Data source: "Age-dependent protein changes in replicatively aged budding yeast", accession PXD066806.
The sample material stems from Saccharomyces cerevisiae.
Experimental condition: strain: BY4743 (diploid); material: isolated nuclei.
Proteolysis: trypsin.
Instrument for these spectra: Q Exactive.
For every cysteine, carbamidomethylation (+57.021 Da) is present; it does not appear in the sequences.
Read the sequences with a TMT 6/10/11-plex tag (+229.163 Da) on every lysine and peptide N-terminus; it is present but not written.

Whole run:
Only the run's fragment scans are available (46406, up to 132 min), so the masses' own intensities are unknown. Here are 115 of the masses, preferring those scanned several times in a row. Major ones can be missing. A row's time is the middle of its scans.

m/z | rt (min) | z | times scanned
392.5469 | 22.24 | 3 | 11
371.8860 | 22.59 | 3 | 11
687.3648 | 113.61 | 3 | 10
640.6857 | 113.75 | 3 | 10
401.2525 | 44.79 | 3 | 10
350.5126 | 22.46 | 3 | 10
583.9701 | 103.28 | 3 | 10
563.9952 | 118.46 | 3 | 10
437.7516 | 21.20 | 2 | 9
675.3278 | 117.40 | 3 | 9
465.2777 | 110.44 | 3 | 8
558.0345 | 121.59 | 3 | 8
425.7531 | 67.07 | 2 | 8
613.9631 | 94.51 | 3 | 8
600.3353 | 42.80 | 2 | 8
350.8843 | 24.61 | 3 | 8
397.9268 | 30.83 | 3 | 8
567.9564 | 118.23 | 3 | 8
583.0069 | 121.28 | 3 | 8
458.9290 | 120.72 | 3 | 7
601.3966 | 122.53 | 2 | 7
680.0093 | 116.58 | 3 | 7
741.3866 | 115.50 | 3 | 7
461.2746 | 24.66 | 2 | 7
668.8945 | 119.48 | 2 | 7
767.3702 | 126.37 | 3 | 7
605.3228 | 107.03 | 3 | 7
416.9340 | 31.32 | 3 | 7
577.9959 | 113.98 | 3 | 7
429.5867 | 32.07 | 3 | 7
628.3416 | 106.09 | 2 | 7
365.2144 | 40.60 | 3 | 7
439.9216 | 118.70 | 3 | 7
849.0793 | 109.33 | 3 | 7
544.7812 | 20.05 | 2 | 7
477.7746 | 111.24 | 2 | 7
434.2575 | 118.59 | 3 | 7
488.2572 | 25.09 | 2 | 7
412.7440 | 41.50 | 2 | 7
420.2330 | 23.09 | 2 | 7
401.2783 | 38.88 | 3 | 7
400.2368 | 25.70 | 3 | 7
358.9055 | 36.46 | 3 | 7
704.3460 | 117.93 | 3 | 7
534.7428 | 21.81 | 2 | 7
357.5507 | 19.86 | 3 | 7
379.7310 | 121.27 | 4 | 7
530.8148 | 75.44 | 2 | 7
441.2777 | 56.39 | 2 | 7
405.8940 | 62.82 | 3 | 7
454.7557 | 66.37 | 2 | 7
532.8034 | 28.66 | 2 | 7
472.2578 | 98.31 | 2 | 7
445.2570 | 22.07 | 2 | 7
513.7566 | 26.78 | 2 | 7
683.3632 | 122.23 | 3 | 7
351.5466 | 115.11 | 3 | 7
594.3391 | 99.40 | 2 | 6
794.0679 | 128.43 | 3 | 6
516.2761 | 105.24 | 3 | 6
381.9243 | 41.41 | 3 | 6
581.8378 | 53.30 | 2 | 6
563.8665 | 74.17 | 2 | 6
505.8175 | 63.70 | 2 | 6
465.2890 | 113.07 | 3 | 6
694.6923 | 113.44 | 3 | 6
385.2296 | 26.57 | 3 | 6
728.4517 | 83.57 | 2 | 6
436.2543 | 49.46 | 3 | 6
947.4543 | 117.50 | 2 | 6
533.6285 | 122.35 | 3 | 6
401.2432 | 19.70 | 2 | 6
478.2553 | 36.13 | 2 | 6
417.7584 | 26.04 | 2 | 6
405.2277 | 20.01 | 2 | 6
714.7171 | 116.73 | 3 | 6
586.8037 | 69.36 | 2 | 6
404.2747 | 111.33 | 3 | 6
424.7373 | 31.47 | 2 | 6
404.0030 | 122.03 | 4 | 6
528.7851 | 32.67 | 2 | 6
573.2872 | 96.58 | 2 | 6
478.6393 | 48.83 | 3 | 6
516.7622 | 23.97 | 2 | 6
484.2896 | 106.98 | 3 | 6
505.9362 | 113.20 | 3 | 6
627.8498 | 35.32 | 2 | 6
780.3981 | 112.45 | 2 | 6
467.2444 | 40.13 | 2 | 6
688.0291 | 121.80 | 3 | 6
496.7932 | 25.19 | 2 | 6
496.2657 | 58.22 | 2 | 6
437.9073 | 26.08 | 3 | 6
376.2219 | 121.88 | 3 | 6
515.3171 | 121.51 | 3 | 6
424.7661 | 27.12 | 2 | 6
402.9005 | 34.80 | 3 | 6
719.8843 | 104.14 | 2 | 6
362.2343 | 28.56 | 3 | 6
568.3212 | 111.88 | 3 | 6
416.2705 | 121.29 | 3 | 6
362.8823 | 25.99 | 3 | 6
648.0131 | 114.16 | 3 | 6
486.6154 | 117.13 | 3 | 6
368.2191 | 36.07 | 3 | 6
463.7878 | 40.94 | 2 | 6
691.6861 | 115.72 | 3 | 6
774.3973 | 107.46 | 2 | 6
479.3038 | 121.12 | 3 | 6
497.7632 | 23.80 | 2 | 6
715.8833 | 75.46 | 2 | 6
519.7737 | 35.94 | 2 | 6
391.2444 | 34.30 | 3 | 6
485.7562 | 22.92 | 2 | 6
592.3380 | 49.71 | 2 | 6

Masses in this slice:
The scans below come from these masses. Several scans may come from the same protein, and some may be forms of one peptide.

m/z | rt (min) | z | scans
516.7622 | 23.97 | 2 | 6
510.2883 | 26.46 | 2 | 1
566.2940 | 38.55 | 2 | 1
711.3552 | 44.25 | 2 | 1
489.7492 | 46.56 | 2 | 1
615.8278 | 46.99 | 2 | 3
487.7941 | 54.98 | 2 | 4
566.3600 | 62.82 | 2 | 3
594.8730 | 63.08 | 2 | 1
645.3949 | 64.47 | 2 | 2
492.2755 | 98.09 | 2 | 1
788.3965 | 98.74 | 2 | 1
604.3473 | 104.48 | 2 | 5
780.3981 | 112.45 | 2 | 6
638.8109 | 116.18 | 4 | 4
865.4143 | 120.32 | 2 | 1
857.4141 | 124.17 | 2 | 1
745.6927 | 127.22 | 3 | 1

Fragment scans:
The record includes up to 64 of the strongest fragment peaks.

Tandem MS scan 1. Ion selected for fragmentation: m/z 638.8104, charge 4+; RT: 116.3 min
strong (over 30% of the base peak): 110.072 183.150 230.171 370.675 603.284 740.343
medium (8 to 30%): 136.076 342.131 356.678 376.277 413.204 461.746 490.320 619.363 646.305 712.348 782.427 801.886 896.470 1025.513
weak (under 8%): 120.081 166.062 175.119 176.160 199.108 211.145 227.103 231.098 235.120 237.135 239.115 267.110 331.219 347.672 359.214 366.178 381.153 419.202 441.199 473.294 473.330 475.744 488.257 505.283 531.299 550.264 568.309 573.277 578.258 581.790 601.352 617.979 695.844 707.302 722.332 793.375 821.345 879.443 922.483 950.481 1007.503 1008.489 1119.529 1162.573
Assigned peaks:
mz,ion
376.277,y1
490.320,y2
619.363,y3
782.427,y4
896.470,y5
1025.513,y6
1162.573,y7
581.790,y7++
801.886,y11++
359.214,b1
488.257,b2
603.284,b3
740.343,b4
370.675,b4++
419.202,b5++
950.481,b6
475.744,b6++
646.305,b9++
695.844,b10++
473.294,y2-NH3
601.352,y3-H2O
879.443,y5-NH3
1007.503,y6-H2O
1008.489,y6-NH3
573.277,y7-NH3++
793.375,y11-NH3++
722.332,b4-H2O
331.219,a1
712.348,a4
922.483,a6
183.150,internal PI-CO
199.108,internal PE-CO
211.145,internal PI
227.103,internal PE
235.120,internal HP
237.135,internal VH
239.115,internal HE-CO
267.110,internal HE
342.131,internal PED
366.178,internal VHE
381.153,internal HEN
441.199,internal PEDV
578.258,internal PEDVH
707.302,internal PEDVHE
110.072,Imm-H
136.076,Imm-Y
230.171,cleaved tag
Best candidate: EEDHPIPEDVHENYENK
Estimated confidence: almost certain
Source protein: Plasma membrane ATPase 1 (PMA1, P05030) (or a close relative)

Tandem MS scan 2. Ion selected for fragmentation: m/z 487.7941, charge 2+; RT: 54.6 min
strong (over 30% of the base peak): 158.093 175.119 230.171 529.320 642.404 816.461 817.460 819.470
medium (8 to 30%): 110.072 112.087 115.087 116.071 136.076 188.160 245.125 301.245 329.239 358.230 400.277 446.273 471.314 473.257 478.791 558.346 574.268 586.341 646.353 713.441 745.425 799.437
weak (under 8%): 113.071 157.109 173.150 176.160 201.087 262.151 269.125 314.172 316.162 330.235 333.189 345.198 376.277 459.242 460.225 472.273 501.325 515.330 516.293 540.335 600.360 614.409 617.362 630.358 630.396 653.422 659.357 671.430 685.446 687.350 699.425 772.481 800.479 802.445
Assigned peaks:
mz,ion
175.119,y1
262.151,y2
333.189,y3
446.273,y4
646.353,y6
329.239,b1
400.277,b2
529.320,b3
642.404,b4
713.441,b5
800.479,b6
157.109,y1-H2O
158.093,y1-NH3
245.125,y2-NH3
316.162,y3-NH3
301.245,a1
501.325,a3
614.409,a4
685.446,a5
772.481,a6
478.791,parent-H2O++
201.087,internal AE
314.172,internal AEL
112.087,Imm-R-NH3
230.171,cleaved tag
Best candidate: VAELASR
Estimated confidence: almost certain
Source protein: Plasma membrane ATPase 1 (PMA1, P05030) (or a close relative)

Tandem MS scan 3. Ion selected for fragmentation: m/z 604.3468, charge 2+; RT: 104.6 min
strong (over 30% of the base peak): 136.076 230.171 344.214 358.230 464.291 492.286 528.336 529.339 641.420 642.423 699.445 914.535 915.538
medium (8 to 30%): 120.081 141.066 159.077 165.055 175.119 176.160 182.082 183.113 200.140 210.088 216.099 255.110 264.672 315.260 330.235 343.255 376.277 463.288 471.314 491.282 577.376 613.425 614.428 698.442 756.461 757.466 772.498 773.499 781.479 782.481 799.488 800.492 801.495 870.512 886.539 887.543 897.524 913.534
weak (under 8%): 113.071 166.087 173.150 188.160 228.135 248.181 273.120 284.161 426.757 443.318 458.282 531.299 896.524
Assigned peaks:
mz,ion
182.082,y1
358.230,b1
471.314,b2
528.336,b3
641.420,b4
698.442,b5
799.488,b6
913.534,b7
781.479,b6-H2O
330.235,a1
443.318,a2
613.425,a4
228.135,internal GLG
255.110,internal GTN-H2O
273.120,internal GTN
136.076,Imm-Y
230.171,cleaved tag
Best candidate: QLGLGTNIY
Estimated confidence: almost certain
Source protein: Plasma membrane ATPase 1 (PMA1, P05030) (or a close relative)

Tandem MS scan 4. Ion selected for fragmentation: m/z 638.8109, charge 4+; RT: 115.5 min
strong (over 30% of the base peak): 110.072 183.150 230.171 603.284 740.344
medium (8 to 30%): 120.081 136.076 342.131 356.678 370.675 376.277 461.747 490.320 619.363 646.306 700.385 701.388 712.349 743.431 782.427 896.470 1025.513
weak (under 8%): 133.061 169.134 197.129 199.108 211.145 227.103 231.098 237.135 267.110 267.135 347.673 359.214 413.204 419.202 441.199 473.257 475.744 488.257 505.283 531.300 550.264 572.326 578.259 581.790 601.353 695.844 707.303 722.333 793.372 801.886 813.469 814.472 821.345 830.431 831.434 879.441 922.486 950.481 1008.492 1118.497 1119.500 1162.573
Same precursor as scan 1. Shared peaks include scan 1's y2, y3, y4, y5, y6, y7, y7++ and y11++.
Assigned peaks:
mz,ion
376.277,y1
490.320,y2
619.363,y3
782.427,y4
896.470,y5
1025.513,y6
1162.573,y7
581.790,y7++
801.886,y11++
359.214,b1
488.257,b2
603.284,b3
740.344,b4
370.675,b4++
419.202,b5++
950.481,b6
475.744,b6++
646.306,b9++
695.844,b10++
601.353,y3-H2O
879.441,y5-NH3
1008.492,y6-NH3
793.372,y11-NH3++
722.333,b4-H2O
712.349,a4
922.486,a6
183.150,internal PI-CO
199.108,internal PE-CO
211.145,internal PI
227.103,internal PE
237.135,internal VH
267.110,internal HE
342.131,internal PED
441.199,internal PEDV
578.259,internal PEDVH
707.303,internal PEDVHE
110.072,Imm-H
136.076,Imm-Y
230.171,cleaved tag
Best candidate: EEDHPIPEDVHENYENK
Estimated confidence: almost certain
Source protein: Plasma membrane ATPase 1 (PMA1, P05030) (or a close relative)

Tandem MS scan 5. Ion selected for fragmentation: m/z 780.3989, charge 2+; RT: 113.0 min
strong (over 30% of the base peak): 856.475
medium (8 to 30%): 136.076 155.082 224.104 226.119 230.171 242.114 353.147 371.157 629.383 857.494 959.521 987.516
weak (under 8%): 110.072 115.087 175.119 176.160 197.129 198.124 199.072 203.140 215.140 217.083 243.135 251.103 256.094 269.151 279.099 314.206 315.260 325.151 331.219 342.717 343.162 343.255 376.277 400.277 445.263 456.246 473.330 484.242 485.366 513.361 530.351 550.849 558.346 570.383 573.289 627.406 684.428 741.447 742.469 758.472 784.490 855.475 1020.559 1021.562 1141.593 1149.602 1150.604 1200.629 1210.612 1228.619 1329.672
Assigned peaks:
mz,ion
203.140,y2
573.289,y6
343.255,b1
400.277,b2
513.361,b3
570.383,b4
627.406,b5
684.428,b6
741.447,b7
856.475,b8
987.516,b9
1141.593,b11
1228.619,b12
1210.612,b12-H2O
315.260,a1
485.366,a3
959.521,a9
1200.629,a12
155.082,internal PG
199.072,internal SE-H2O
215.140,internal EL-CO
217.083,internal SE
224.104,internal PGS-H2O
242.114,internal PGS
243.135,internal EL
371.157,internal PGSE
484.242,internal PGSEL
230.171,cleaved tag
Best candidate: LGLGGGGDMPGSELA
Estimated confidence: almost certain
Source protein: Plasma membrane ATPase 1 (PMA1, P05030) (or a close relative)

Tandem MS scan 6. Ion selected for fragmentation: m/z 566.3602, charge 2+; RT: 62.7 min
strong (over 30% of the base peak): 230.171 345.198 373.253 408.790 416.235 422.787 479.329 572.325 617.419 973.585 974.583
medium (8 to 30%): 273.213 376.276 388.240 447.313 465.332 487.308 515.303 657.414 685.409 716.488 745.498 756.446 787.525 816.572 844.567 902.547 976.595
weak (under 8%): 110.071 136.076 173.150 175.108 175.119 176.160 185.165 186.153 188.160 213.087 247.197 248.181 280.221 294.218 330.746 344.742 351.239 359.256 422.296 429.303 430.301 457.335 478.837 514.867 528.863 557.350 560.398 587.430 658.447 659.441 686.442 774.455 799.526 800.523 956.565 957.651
Assigned peaks:
mz,ion
376.276,y1
447.313,y2
560.398,y3
617.419,y4
716.488,y5
787.525,y6
345.198,b1
416.235,b2
515.303,b3
572.325,b4
685.409,b5
756.446,b6
429.303,y2-H2O
388.240,a2
487.308,a3
657.414,a5
557.350,parent-H2O++
230.171,cleaved tag
Best candidate: DAVGIAK
Estimated confidence: almost certain
Source protein: Plasma membrane ATPase 1 (PMA1, P05030) (or a close relative)

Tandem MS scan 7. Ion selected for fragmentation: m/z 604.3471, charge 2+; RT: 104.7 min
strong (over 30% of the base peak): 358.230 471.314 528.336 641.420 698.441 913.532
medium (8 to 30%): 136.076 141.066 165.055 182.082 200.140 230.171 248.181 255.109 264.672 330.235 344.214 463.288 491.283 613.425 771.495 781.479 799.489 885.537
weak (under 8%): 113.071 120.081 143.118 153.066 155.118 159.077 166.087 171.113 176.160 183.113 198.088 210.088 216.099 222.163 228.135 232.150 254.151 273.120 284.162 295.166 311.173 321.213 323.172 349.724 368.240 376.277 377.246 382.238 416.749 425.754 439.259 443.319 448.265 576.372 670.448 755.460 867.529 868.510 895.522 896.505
The same precursor as scan 3 and at about the same time. Recurring here: scan 3's b1, b2, b3, b4, b5, b6, b7 and y1.
Assigned peaks:
mz,ion
182.082,y1
295.166,y2
358.230,b1
471.314,b2
528.336,b3
641.420,b4
698.441,b5
799.489,b6
913.532,b7
781.479,b6-H2O
895.522,b7-H2O
896.505,b7-NH3
330.235,a1
443.319,a2
613.425,a4
670.448,a5
771.495,a6
885.537,a7
141.066,internal GT-H2O
143.118,internal LG-CO
159.077,internal GT
171.113,internal LG
198.088,internal TN-H2O
200.140,internal NI-CO
216.099,internal TN
228.135,internal NI
255.109,internal GTN-H2O
273.120,internal GTN
136.076,Imm-Y
230.171,cleaved tag
Best candidate: QLGLGTNIY
Estimated confidence: almost certain
Source protein: Plasma membrane ATPase 1 (PMA1, P05030) (or a close relative)

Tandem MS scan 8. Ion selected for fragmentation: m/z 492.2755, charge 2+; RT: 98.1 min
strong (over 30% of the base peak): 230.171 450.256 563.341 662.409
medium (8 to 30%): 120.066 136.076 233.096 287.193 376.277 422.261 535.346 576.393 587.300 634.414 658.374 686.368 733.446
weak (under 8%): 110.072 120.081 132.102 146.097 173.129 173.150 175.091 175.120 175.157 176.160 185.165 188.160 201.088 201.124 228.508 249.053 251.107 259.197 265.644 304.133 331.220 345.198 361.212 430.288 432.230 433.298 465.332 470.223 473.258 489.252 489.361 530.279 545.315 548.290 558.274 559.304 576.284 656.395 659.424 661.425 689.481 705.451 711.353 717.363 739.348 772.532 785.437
Assigned peaks:
mz,ion
120.066,y1
251.107,y2
287.193,b1
450.256,b2
563.341,b3
662.409,b4
733.446,b5
233.096,y2-H2O
304.133,y3-H2O
259.197,a1
422.261,a2
535.346,a3
634.414,a4
705.451,a5
136.076,Imm-Y
230.171,cleaved tag
Best candidate: GYLVAMT
Estimated confidence: almost certain
Source protein: Plasma membrane ATPase 1 (PMA1, P05030) (or a close relative)

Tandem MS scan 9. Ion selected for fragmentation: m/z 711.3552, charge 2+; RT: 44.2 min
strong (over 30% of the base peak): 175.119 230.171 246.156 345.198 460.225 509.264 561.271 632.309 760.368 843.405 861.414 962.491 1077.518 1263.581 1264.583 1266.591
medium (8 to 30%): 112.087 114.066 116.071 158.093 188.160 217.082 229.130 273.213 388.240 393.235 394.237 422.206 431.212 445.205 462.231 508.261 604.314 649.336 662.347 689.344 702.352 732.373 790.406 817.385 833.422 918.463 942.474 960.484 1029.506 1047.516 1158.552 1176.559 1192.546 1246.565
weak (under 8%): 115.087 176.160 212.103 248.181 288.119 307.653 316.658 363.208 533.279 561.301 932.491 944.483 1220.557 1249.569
Assigned peaks:
mz,ion
175.119,y1
246.156,y2
462.231,y4
561.301,y5
662.347,y6
790.406,y7
962.491,y9
1077.518,y10
345.198,b1
460.225,b2
561.271,b3
632.309,b4
760.368,b5
861.414,b6
960.484,b7
1047.516,b8
1176.559,b9
158.093,y1-NH3
229.130,y2-NH3
445.205,y4-NH3
944.483,y9-H2O
843.405,b6-H2O
942.474,b7-H2O
1029.506,b8-H2O
1158.552,b9-H2O
533.279,a3
604.314,a4
732.373,a5
833.422,a6
932.491,a7
702.352,parent-H2O++
217.082,internal DT
288.119,internal DTA
112.087,Imm-R-NH3
230.171,cleaved tag
Best candidate: DDTAQTVSEAR
Estimated confidence: almost certain
Source protein: Plasma membrane ATPase 1 (PMA1, P05030)

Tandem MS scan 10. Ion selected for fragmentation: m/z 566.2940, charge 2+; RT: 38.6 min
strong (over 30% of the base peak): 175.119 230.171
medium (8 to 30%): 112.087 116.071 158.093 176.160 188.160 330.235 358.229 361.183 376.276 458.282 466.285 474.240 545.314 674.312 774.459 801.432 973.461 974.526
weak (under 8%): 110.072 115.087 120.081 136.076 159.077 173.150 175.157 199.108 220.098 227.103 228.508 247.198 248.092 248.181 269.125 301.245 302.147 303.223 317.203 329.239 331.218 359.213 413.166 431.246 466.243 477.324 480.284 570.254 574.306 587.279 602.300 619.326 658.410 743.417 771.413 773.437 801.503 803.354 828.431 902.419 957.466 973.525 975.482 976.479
Assigned peaks:
mz,ion
175.119,y1
361.183,y3
587.279,y5
674.312,y6
803.354,y7
329.239,b1
458.282,b2
545.314,b3
771.413,b5
828.431,b6
957.466,b7
158.093,y1-NH3
570.254,y5-NH3
301.245,a1
743.417,a5
413.166,internal PEGE
112.087,Imm-R-NH3
230.171,cleaved tag
Best candidate: VESPEGER
Estimated confidence: almost certain
Source protein: Plasma membrane ATPase 1 (PMA1, P05030) (or a close relative)

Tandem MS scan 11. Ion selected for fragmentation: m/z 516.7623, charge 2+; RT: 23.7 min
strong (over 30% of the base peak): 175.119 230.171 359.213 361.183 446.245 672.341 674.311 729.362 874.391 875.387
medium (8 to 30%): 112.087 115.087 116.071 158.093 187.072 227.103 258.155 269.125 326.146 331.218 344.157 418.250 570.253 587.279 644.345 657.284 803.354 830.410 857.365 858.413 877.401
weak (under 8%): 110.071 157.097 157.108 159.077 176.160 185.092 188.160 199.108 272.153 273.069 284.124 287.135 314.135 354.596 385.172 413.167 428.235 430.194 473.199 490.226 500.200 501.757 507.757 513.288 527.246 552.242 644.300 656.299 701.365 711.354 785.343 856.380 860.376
Against scan 10, the neutral mass is about 99.06 Da lighter. The peaks in common include that scan's y1, y3, y5 and y6. Moved by the same mass: that scan's b2 to 359.213 (b1 here), b3 to 446.245 (b2 here), b5 to 672.341 (b4 here), b6 to 729.362 (b5 here), b7 to 858.413 (b6 here).
Assigned peaks:
mz,ion
175.119,y1
361.183,y3
490.226,y4
587.279,y5
674.311,y6
359.213,b1
446.245,b2
672.341,b4
729.362,b5
858.413,b6
157.108,y1-H2O
158.093,y1-NH3
287.135,y2-NH3
344.157,y3-NH3
473.199,y4-NH3
570.253,y5-NH3
656.299,y6-H2O
657.284,y6-NH3
428.235,b2-H2O
711.354,b5-H2O
331.218,a1
418.250,a2
644.345,a4
701.365,a5
830.410,a6
507.757,parent-H2O++
157.097,internal SP-CO
159.077,internal EG-CO
185.092,internal SP
187.072,internal EG
199.108,internal PE-CO
227.103,internal PE
284.124,internal PEG
314.135,internal SPE
413.167,internal PEGE
112.087,Imm-R-NH3
230.171,cleaved tag
Best candidate: ESPEGER
Estimated confidence: almost certain
Source protein: Plasma membrane ATPase 1 (PMA1, P05030) (or a close relative)

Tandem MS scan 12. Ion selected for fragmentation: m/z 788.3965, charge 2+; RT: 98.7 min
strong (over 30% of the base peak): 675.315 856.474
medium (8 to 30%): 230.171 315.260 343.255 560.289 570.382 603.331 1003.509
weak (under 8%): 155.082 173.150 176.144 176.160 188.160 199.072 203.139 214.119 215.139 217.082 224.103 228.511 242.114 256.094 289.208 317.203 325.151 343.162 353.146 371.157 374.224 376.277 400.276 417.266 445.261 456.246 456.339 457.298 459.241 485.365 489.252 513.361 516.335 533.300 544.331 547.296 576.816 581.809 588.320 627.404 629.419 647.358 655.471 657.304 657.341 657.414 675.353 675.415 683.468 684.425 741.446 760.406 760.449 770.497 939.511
Relative to scan 5, this peptide measures about 16.00 Da heavier. Shared peaks include that scan's b2, b3, b4, b5, b6, b7, b8 and y2. Moved by the same mass: that scan's b9 to 1003.509.
Assigned peaks:
mz,ion
203.139,y2
343.255,b1
400.276,b2
513.361,b3
570.382,b4
627.404,b5
684.425,b6
741.446,b7
856.474,b8
1003.509,b9
939.511,b9-CH4SO
315.260,a1
485.365,a3
224.103,internal PGS-H2O
242.114,internal PGS
371.157,internal PGSE
230.171,cleaved tag
Best candidate: LGLGGGGDM(ox)PGSELA
Estimated confidence: almost certain
Source protein: Plasma membrane ATPase 1 (PMA1, P05030) (or a close relative)

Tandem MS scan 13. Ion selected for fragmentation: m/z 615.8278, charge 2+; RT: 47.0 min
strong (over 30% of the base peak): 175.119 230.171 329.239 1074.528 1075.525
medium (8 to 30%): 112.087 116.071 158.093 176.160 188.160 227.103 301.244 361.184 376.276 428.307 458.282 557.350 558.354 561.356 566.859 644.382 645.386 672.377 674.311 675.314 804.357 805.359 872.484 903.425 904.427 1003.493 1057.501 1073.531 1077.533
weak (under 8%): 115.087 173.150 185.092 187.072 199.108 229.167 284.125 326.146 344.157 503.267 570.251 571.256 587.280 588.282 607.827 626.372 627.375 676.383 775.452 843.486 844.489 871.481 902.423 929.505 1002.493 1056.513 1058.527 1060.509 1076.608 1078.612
Compared with scan 10, this peptide measures about 99.07 Da heavier. The peaks in common include that scan's b1, y1, y3, y5 and y6. Moved by the same mass: that scan's b2 to 557.350 (b3 here), b3 to 644.382 (b4 here), y7 to 902.423 (y8 here).
Assigned peaks:
mz,ion
175.119,y1
361.184,y3
587.280,y5
674.311,y6
902.423,y8
329.239,b1
428.307,b2
557.350,b3
644.382,b4
158.093,y1-NH3
344.157,y3-NH3
570.251,y5-NH3
626.372,b4-H2O
301.244,a1
284.125,internal PEG
112.087,Imm-R-NH3
230.171,cleaved tag
Best candidate: VVESPEGER
Estimated confidence: almost certain
Source protein: Plasma membrane ATPase 1 (PMA1, P05030) (or a close relative)

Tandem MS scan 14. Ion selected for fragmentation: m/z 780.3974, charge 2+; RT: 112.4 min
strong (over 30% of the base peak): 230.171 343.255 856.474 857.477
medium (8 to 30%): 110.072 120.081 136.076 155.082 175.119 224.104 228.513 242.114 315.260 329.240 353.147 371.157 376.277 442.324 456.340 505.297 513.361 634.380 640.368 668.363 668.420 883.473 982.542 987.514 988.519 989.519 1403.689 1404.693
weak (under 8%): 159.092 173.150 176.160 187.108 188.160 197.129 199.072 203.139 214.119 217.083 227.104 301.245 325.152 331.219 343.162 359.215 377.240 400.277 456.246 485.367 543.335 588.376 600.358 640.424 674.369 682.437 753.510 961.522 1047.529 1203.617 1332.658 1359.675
Same precursor as scan 5. Shared peaks include that scan's b1, b2, b3, b8, b9 and y2.
Assigned peaks:
mz,ion
203.139,y2
343.255,b1
400.277,b2
513.361,b3
856.474,b8
987.514,b9
315.260,a1
485.367,a3
230.171,cleaved tag
857.477,b8 isotope
Best candidate: LGLGGGGDMPGSELA
Estimated confidence: about even
Source protein: Plasma membrane ATPase 1 (PMA1, P05030) (or a close relative), if the peptide is right

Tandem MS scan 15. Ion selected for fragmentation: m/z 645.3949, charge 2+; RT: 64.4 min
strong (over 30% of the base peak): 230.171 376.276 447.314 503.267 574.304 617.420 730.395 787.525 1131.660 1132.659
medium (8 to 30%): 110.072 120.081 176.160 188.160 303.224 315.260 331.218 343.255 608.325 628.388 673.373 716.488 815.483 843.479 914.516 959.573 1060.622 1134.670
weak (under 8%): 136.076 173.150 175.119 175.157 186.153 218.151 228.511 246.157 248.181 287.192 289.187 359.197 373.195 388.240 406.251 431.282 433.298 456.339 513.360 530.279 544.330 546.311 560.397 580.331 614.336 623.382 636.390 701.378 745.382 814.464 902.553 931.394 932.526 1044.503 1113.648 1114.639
Against scan 6, this peptide measures about 158.07 Da heavier. Shared peaks include that scan's y1, y2, y3, y4, y5 and y6. Moved by the same mass: that scan's b1 to 503.267 (b3 here), b2 to 574.304 (b4 here), b3 to 673.373 (b5 here), b4 to 730.395 (b6 here), b5 to 843.479 (b7 here).
Assigned peaks:
mz,ion
376.276,y1
447.314,y2
560.397,y3
617.420,y4
716.488,y5
787.525,y6
902.553,y7
959.573,y8
331.218,b1
388.240,b2
503.267,b3
574.304,b4
673.373,b5
730.395,b6
843.479,b7
914.516,b8
303.224,a1
546.311,a4
815.483,a7
636.390,parent-H2O++
230.171,cleaved tag
Best candidate: TGDAVGIAK
Estimated confidence: almost certain
Source protein: Plasma membrane ATPase 1 (PMA1, P05030) (or a close relative)

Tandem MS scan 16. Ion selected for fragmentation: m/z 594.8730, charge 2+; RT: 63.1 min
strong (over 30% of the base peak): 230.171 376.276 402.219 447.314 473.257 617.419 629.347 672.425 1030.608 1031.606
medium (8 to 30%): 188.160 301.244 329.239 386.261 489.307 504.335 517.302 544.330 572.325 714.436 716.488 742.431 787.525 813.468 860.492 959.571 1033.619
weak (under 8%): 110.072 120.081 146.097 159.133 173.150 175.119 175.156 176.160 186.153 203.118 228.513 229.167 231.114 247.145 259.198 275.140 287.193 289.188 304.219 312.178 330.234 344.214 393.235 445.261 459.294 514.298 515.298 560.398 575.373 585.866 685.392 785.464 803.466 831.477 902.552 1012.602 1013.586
Against scan 6, this peptide measures about 57.03 Da heavier. Shared peaks include that scan's y1, y2, y3, y4, y5 and y6. Moved by the same mass: that scan's b1 to 402.219 (b2 here), b2 to 473.257 (b3 here), b3 to 572.325 (b4 here), b4 to 629.347 (b5 here), b5 to 742.431 (b6 here).
Assigned peaks:
mz,ion
376.276,y1
447.314,y2
560.398,y3
617.419,y4
716.488,y5
787.525,y6
902.552,y7
287.193,b1
402.219,b2
473.257,b3
572.325,b4
629.347,b5
742.431,b6
813.468,b7
259.198,a1
445.261,a3
544.330,a4
714.436,a6
585.866,parent-H2O++
230.171,cleaved tag
Best candidate: GDAVGIAK
Estimated confidence: almost certain
Source protein: Plasma membrane ATPase 1 (PMA1, P05030) (or a close relative)

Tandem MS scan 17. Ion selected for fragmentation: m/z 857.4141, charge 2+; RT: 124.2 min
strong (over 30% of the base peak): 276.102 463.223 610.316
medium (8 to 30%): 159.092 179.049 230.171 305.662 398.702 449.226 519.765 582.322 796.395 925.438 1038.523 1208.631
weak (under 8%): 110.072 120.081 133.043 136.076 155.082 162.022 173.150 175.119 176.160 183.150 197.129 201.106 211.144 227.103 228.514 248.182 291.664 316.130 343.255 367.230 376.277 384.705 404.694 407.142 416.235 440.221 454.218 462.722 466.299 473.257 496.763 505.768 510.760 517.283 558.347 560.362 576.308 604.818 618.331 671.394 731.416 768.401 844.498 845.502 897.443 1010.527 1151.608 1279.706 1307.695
Assigned peaks:
mz,ion
179.049,y1
276.102,y2
407.142,y3
416.235,b2
473.257,b3
610.316,b4
796.395,b5
925.438,b6
463.223,b6++
1038.523,b7
519.765,b7++
1151.608,b8
576.308,b8++
1208.631,b9
604.818,b9++
1307.695,b10
768.401,b12++
454.218,b6-H2O++
510.760,b7-H2O++
582.322,a4
897.443,a6
1010.527,a7
1279.706,a10
316.130,internal WE
110.072,Imm-H
133.043,Imm-C(cam)
159.092,Imm-W
230.171,cleaved tag
Best candidate: GEGHWEILGVMPC
Estimated confidence: almost certain
Source protein: Plasma membrane ATPase 1 (PMA1, P05030) (or a close relative)

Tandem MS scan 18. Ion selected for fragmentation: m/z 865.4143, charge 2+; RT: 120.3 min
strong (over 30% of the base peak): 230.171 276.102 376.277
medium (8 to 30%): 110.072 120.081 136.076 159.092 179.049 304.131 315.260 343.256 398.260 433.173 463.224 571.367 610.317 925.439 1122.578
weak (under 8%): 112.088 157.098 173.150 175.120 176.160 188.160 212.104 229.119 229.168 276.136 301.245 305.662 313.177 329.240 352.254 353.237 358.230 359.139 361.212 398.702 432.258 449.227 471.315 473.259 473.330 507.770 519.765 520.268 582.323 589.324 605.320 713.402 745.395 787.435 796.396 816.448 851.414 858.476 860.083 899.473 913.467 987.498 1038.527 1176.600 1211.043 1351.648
Against scan 17, the neutral mass is about 16.00 Da heavier. Recurring here: that scan's b4, b5, b6, b6++, b7, b7++, y1 and y2.
Assigned peaks:
mz,ion
179.049,y1
276.102,y2
473.259,b3
610.317,b4
796.396,b5
925.439,b6
463.224,b6++
1038.527,b7
519.765,b7++
359.139,y3-CH4SO
582.323,a4
110.072,Imm-H
159.092,Imm-W
230.171,cleaved tag
Best candidate: GEGHWEILGVM(ox)PC
Estimated confidence: almost certain
Source protein: Plasma membrane ATPase 1 (PMA1, P05030) (or a close relative)

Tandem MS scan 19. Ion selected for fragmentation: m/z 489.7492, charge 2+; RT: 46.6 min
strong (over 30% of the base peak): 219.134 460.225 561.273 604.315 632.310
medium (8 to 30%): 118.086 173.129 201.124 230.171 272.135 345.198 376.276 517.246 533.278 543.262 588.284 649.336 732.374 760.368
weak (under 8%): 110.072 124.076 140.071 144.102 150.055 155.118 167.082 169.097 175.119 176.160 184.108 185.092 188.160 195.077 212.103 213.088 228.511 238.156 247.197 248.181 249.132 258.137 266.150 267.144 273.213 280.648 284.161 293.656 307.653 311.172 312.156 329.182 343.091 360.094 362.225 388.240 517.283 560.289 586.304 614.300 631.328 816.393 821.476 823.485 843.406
Relative to scan 9, the neutral mass is about 443.21 Da lighter. Shared peaks include that scan's b1, b2, b3, b4 and b5. Shifted by that mass: that scan's y5 to 118.086 (y1 here), y6 to 219.134 (y2 here).
Assigned peaks:
mz,ion
118.086,y1
219.134,y2
345.198,b1
460.225,b2
561.273,b3
632.310,b4
760.368,b5
201.124,y2-H2O
329.182,y3-H2O
543.262,b3-H2O
614.300,b4-H2O
843.406,b6-H2O
533.278,a3
604.315,a4
732.374,a5
230.171,cleaved tag
Best candidate: DDTAQTV
Estimated confidence: almost certain
Source protein: Plasma membrane ATPase 1 (PMA1, P05030)

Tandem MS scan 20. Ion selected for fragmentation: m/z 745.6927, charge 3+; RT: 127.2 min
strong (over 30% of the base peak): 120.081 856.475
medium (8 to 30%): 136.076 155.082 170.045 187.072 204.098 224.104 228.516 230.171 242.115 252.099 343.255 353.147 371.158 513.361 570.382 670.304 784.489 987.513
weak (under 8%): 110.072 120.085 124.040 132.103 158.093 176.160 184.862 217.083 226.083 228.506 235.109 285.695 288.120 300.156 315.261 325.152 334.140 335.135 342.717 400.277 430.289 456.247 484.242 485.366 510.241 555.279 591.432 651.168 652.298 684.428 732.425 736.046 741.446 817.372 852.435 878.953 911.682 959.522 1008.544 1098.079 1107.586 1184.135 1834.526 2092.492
Relative to scan 5, the neutral mass is about 675.27 Da heavier. Recurring here: that scan's b1, b2, b3, b4, b6, b7, b8 and b9.
Assigned peaks:
mz,ion
204.098,y2
343.255,b1
400.277,b2
513.361,b3
570.382,b4
684.428,b6
741.446,b7
856.475,b8
987.513,b9
187.072,y2-NH3
315.261,a1
485.366,a3
959.522,a9
155.082,internal PG
217.083,internal SE
224.104,internal PGS-H2O
242.115,internal PGS
300.156,internal LAD
334.140,internal ADF
371.158,internal PGSE
484.242,internal PGSEL
555.279,internal PGSELA
120.081,Imm-F
230.171,cleaved tag
Best candidate: LGLGGGGDMPGSELADFVENA
Estimated confidence: highly likely
Source protein: Plasma membrane ATPase 1 (PMA1, P05030) (or a close relative)

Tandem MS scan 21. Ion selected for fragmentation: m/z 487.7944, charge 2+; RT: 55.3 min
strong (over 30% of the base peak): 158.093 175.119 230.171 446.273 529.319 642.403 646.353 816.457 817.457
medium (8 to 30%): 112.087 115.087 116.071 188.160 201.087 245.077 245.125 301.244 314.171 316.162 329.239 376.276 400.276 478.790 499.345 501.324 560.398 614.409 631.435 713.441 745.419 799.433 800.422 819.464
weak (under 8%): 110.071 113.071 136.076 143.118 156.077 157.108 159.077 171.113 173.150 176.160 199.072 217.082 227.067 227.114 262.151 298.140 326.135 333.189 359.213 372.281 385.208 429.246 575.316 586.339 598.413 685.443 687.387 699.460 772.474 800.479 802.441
Same precursor as scan 2. Shared peaks include scan 2's b4, b5, b6, y1, y2, y3, y4 and y6.
Assigned peaks:
mz,ion
175.119,y1
262.151,y2
333.189,y3
446.273,y4
575.316,y5
646.353,y6
329.239,b1
400.276,b2
529.319,b3
642.403,b4
713.441,b5
800.479,b6
157.108,y1-H2O
158.093,y1-NH3
245.125,y2-NH3
316.162,y3-NH3
429.246,y4-NH3
301.244,a1
372.281,a2
501.324,a3
614.409,a4
685.443,a5
772.474,a6
478.790,parent-H2O++
159.077,internal AS
201.087,internal AE
314.171,internal AEL
385.208,internal AELA
112.087,Imm-R-NH3
230.171,cleaved tag
Best candidate: VAELASR
Estimated confidence: almost certain
Source protein: Plasma membrane ATPase 1 (PMA1, P05030) (or a close relative)

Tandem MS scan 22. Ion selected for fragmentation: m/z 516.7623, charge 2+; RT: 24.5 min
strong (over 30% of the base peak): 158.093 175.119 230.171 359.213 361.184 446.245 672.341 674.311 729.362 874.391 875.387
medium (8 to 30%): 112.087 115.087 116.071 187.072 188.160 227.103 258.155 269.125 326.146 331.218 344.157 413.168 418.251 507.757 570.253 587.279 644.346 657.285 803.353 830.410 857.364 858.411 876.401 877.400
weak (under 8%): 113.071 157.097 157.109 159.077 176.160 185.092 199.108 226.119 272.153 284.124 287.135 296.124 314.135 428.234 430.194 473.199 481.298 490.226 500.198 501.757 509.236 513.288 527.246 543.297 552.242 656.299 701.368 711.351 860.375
The same precursor as scan 11. Shared peaks include scan 11's b4, b5, b6, y1, y3, y4, y5 and y6.
Assigned peaks:
mz,ion
175.119,y1
361.184,y3
490.226,y4
587.279,y5
674.311,y6
359.213,b1
446.245,b2
543.297,b3
672.341,b4
729.362,b5
858.411,b6
157.109,y1-H2O
158.093,y1-NH3
287.135,y2-NH3
344.157,y3-NH3
473.199,y4-NH3
570.253,y5-NH3
656.299,y6-H2O
657.285,y6-NH3
428.234,b2-H2O
711.351,b5-H2O
331.218,a1
418.251,a2
644.346,a4
701.368,a5
830.410,a6
507.757,parent-H2O++
157.097,internal SP-CO
159.077,internal EG-CO
185.092,internal SP
187.072,internal EG
199.108,internal PE-CO
227.103,internal PE
284.124,internal PEG
296.124,internal SPE-H2O
314.135,internal SPE
413.168,internal PEGE
112.087,Imm-R-NH3
230.171,cleaved tag
Best candidate: ESPEGER
Estimated confidence: almost certain
Source protein: Plasma membrane ATPase 1 (PMA1, P05030) (or a close relative)

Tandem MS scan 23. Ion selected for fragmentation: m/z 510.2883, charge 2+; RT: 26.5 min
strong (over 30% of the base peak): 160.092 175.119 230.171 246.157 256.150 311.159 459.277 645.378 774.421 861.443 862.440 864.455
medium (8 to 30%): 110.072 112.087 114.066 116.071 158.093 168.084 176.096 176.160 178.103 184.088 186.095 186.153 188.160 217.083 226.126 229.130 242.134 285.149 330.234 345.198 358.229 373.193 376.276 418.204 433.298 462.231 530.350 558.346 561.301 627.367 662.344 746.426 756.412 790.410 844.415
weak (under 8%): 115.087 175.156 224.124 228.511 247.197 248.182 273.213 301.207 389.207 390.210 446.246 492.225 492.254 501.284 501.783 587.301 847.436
Compared with scan 9, this peptide measures about 402.13 Da lighter. Recurring here: scan 9's y1, y2, y4, y5 and y6. Shifted by that mass: scan 9's b5 to 358.229 (b1 here), b6 to 459.277 (b2 here), b7 to 558.346 (b3 here), b8 to 645.378 (b4 here), b9 to 774.421 (b5 here).
Assigned peaks:
mz,ion
175.119,y1
246.157,y2
462.231,y4
561.301,y5
662.344,y6
358.229,b1
459.277,b2
558.346,b3
645.378,b4
774.421,b5
158.093,y1-NH3
229.130,y2-NH3
627.367,b4-H2O
756.412,b5-H2O
330.234,a1
530.350,a3
746.426,a5
501.284,parent-H2O++
112.087,Imm-R-NH3
230.171,cleaved tag
501.783,parent-H2O++ isotope
Best candidate: QTVSEAR
Estimated confidence: almost certain
Source protein: Plasma membrane ATPase 1 (PMA1, P05030)

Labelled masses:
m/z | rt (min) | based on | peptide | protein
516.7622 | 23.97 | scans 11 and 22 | ESPEGER | PMA1 (or a close relative)
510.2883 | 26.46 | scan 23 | QTVSEAR | PMA1
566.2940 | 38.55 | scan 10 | VESPEGER | PMA1 (or a close relative)
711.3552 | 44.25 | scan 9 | DDTAQTVSEAR | PMA1
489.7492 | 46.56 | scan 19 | DDTAQTV | PMA1
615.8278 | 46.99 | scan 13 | VVESPEGER | PMA1 (or a close relative)
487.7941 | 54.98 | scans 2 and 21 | VAELASR | PMA1 (or a close relative)
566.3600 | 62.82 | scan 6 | DAVGIAK | PMA1 (or a close relative)
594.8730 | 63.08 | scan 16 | GDAVGIAK | PMA1 (or a close relative)
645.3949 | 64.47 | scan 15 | TGDAVGIAK | PMA1 (or a close relative)
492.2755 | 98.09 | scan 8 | GYLVAMT | PMA1 (or a close relative)
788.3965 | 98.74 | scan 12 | LGLGGGGDM(ox)PGSELA | PMA1 (or a close relative)
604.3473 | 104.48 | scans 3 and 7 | QLGLGTNIY | PMA1 (or a close relative)
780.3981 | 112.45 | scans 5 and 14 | LGLGGGGDMPGSELA | PMA1 (or a close relative)
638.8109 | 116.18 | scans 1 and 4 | EEDHPIPEDVHENYENK | PMA1 (or a close relative)
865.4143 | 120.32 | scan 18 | GEGHWEILGVM(ox)PC | PMA1 (or a close relative)
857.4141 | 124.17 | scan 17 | GEGHWEILGVMPC | PMA1 (or a close relative)
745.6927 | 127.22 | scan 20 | LGLGGGGDMPGSELADFVENA | PMA1 (or a close relative)

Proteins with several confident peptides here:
- Scans 1, 2, 3, 4, 5, 6, 7, 8, 9, 10, 11, 12, 13, 15, 16, 17, 18, 19, 20, 21, 22 and 23: 16 peptides of Plasma membrane ATPase 1 (PMA1, P05030). These scans cover residues 461-469, 485-508, 520-532, 538-548, 558-566, 571-579, 584-604 and 626-632 of its 918 residues. 13 of the peptides could also come from a close relative. Scan 14 may belong here too.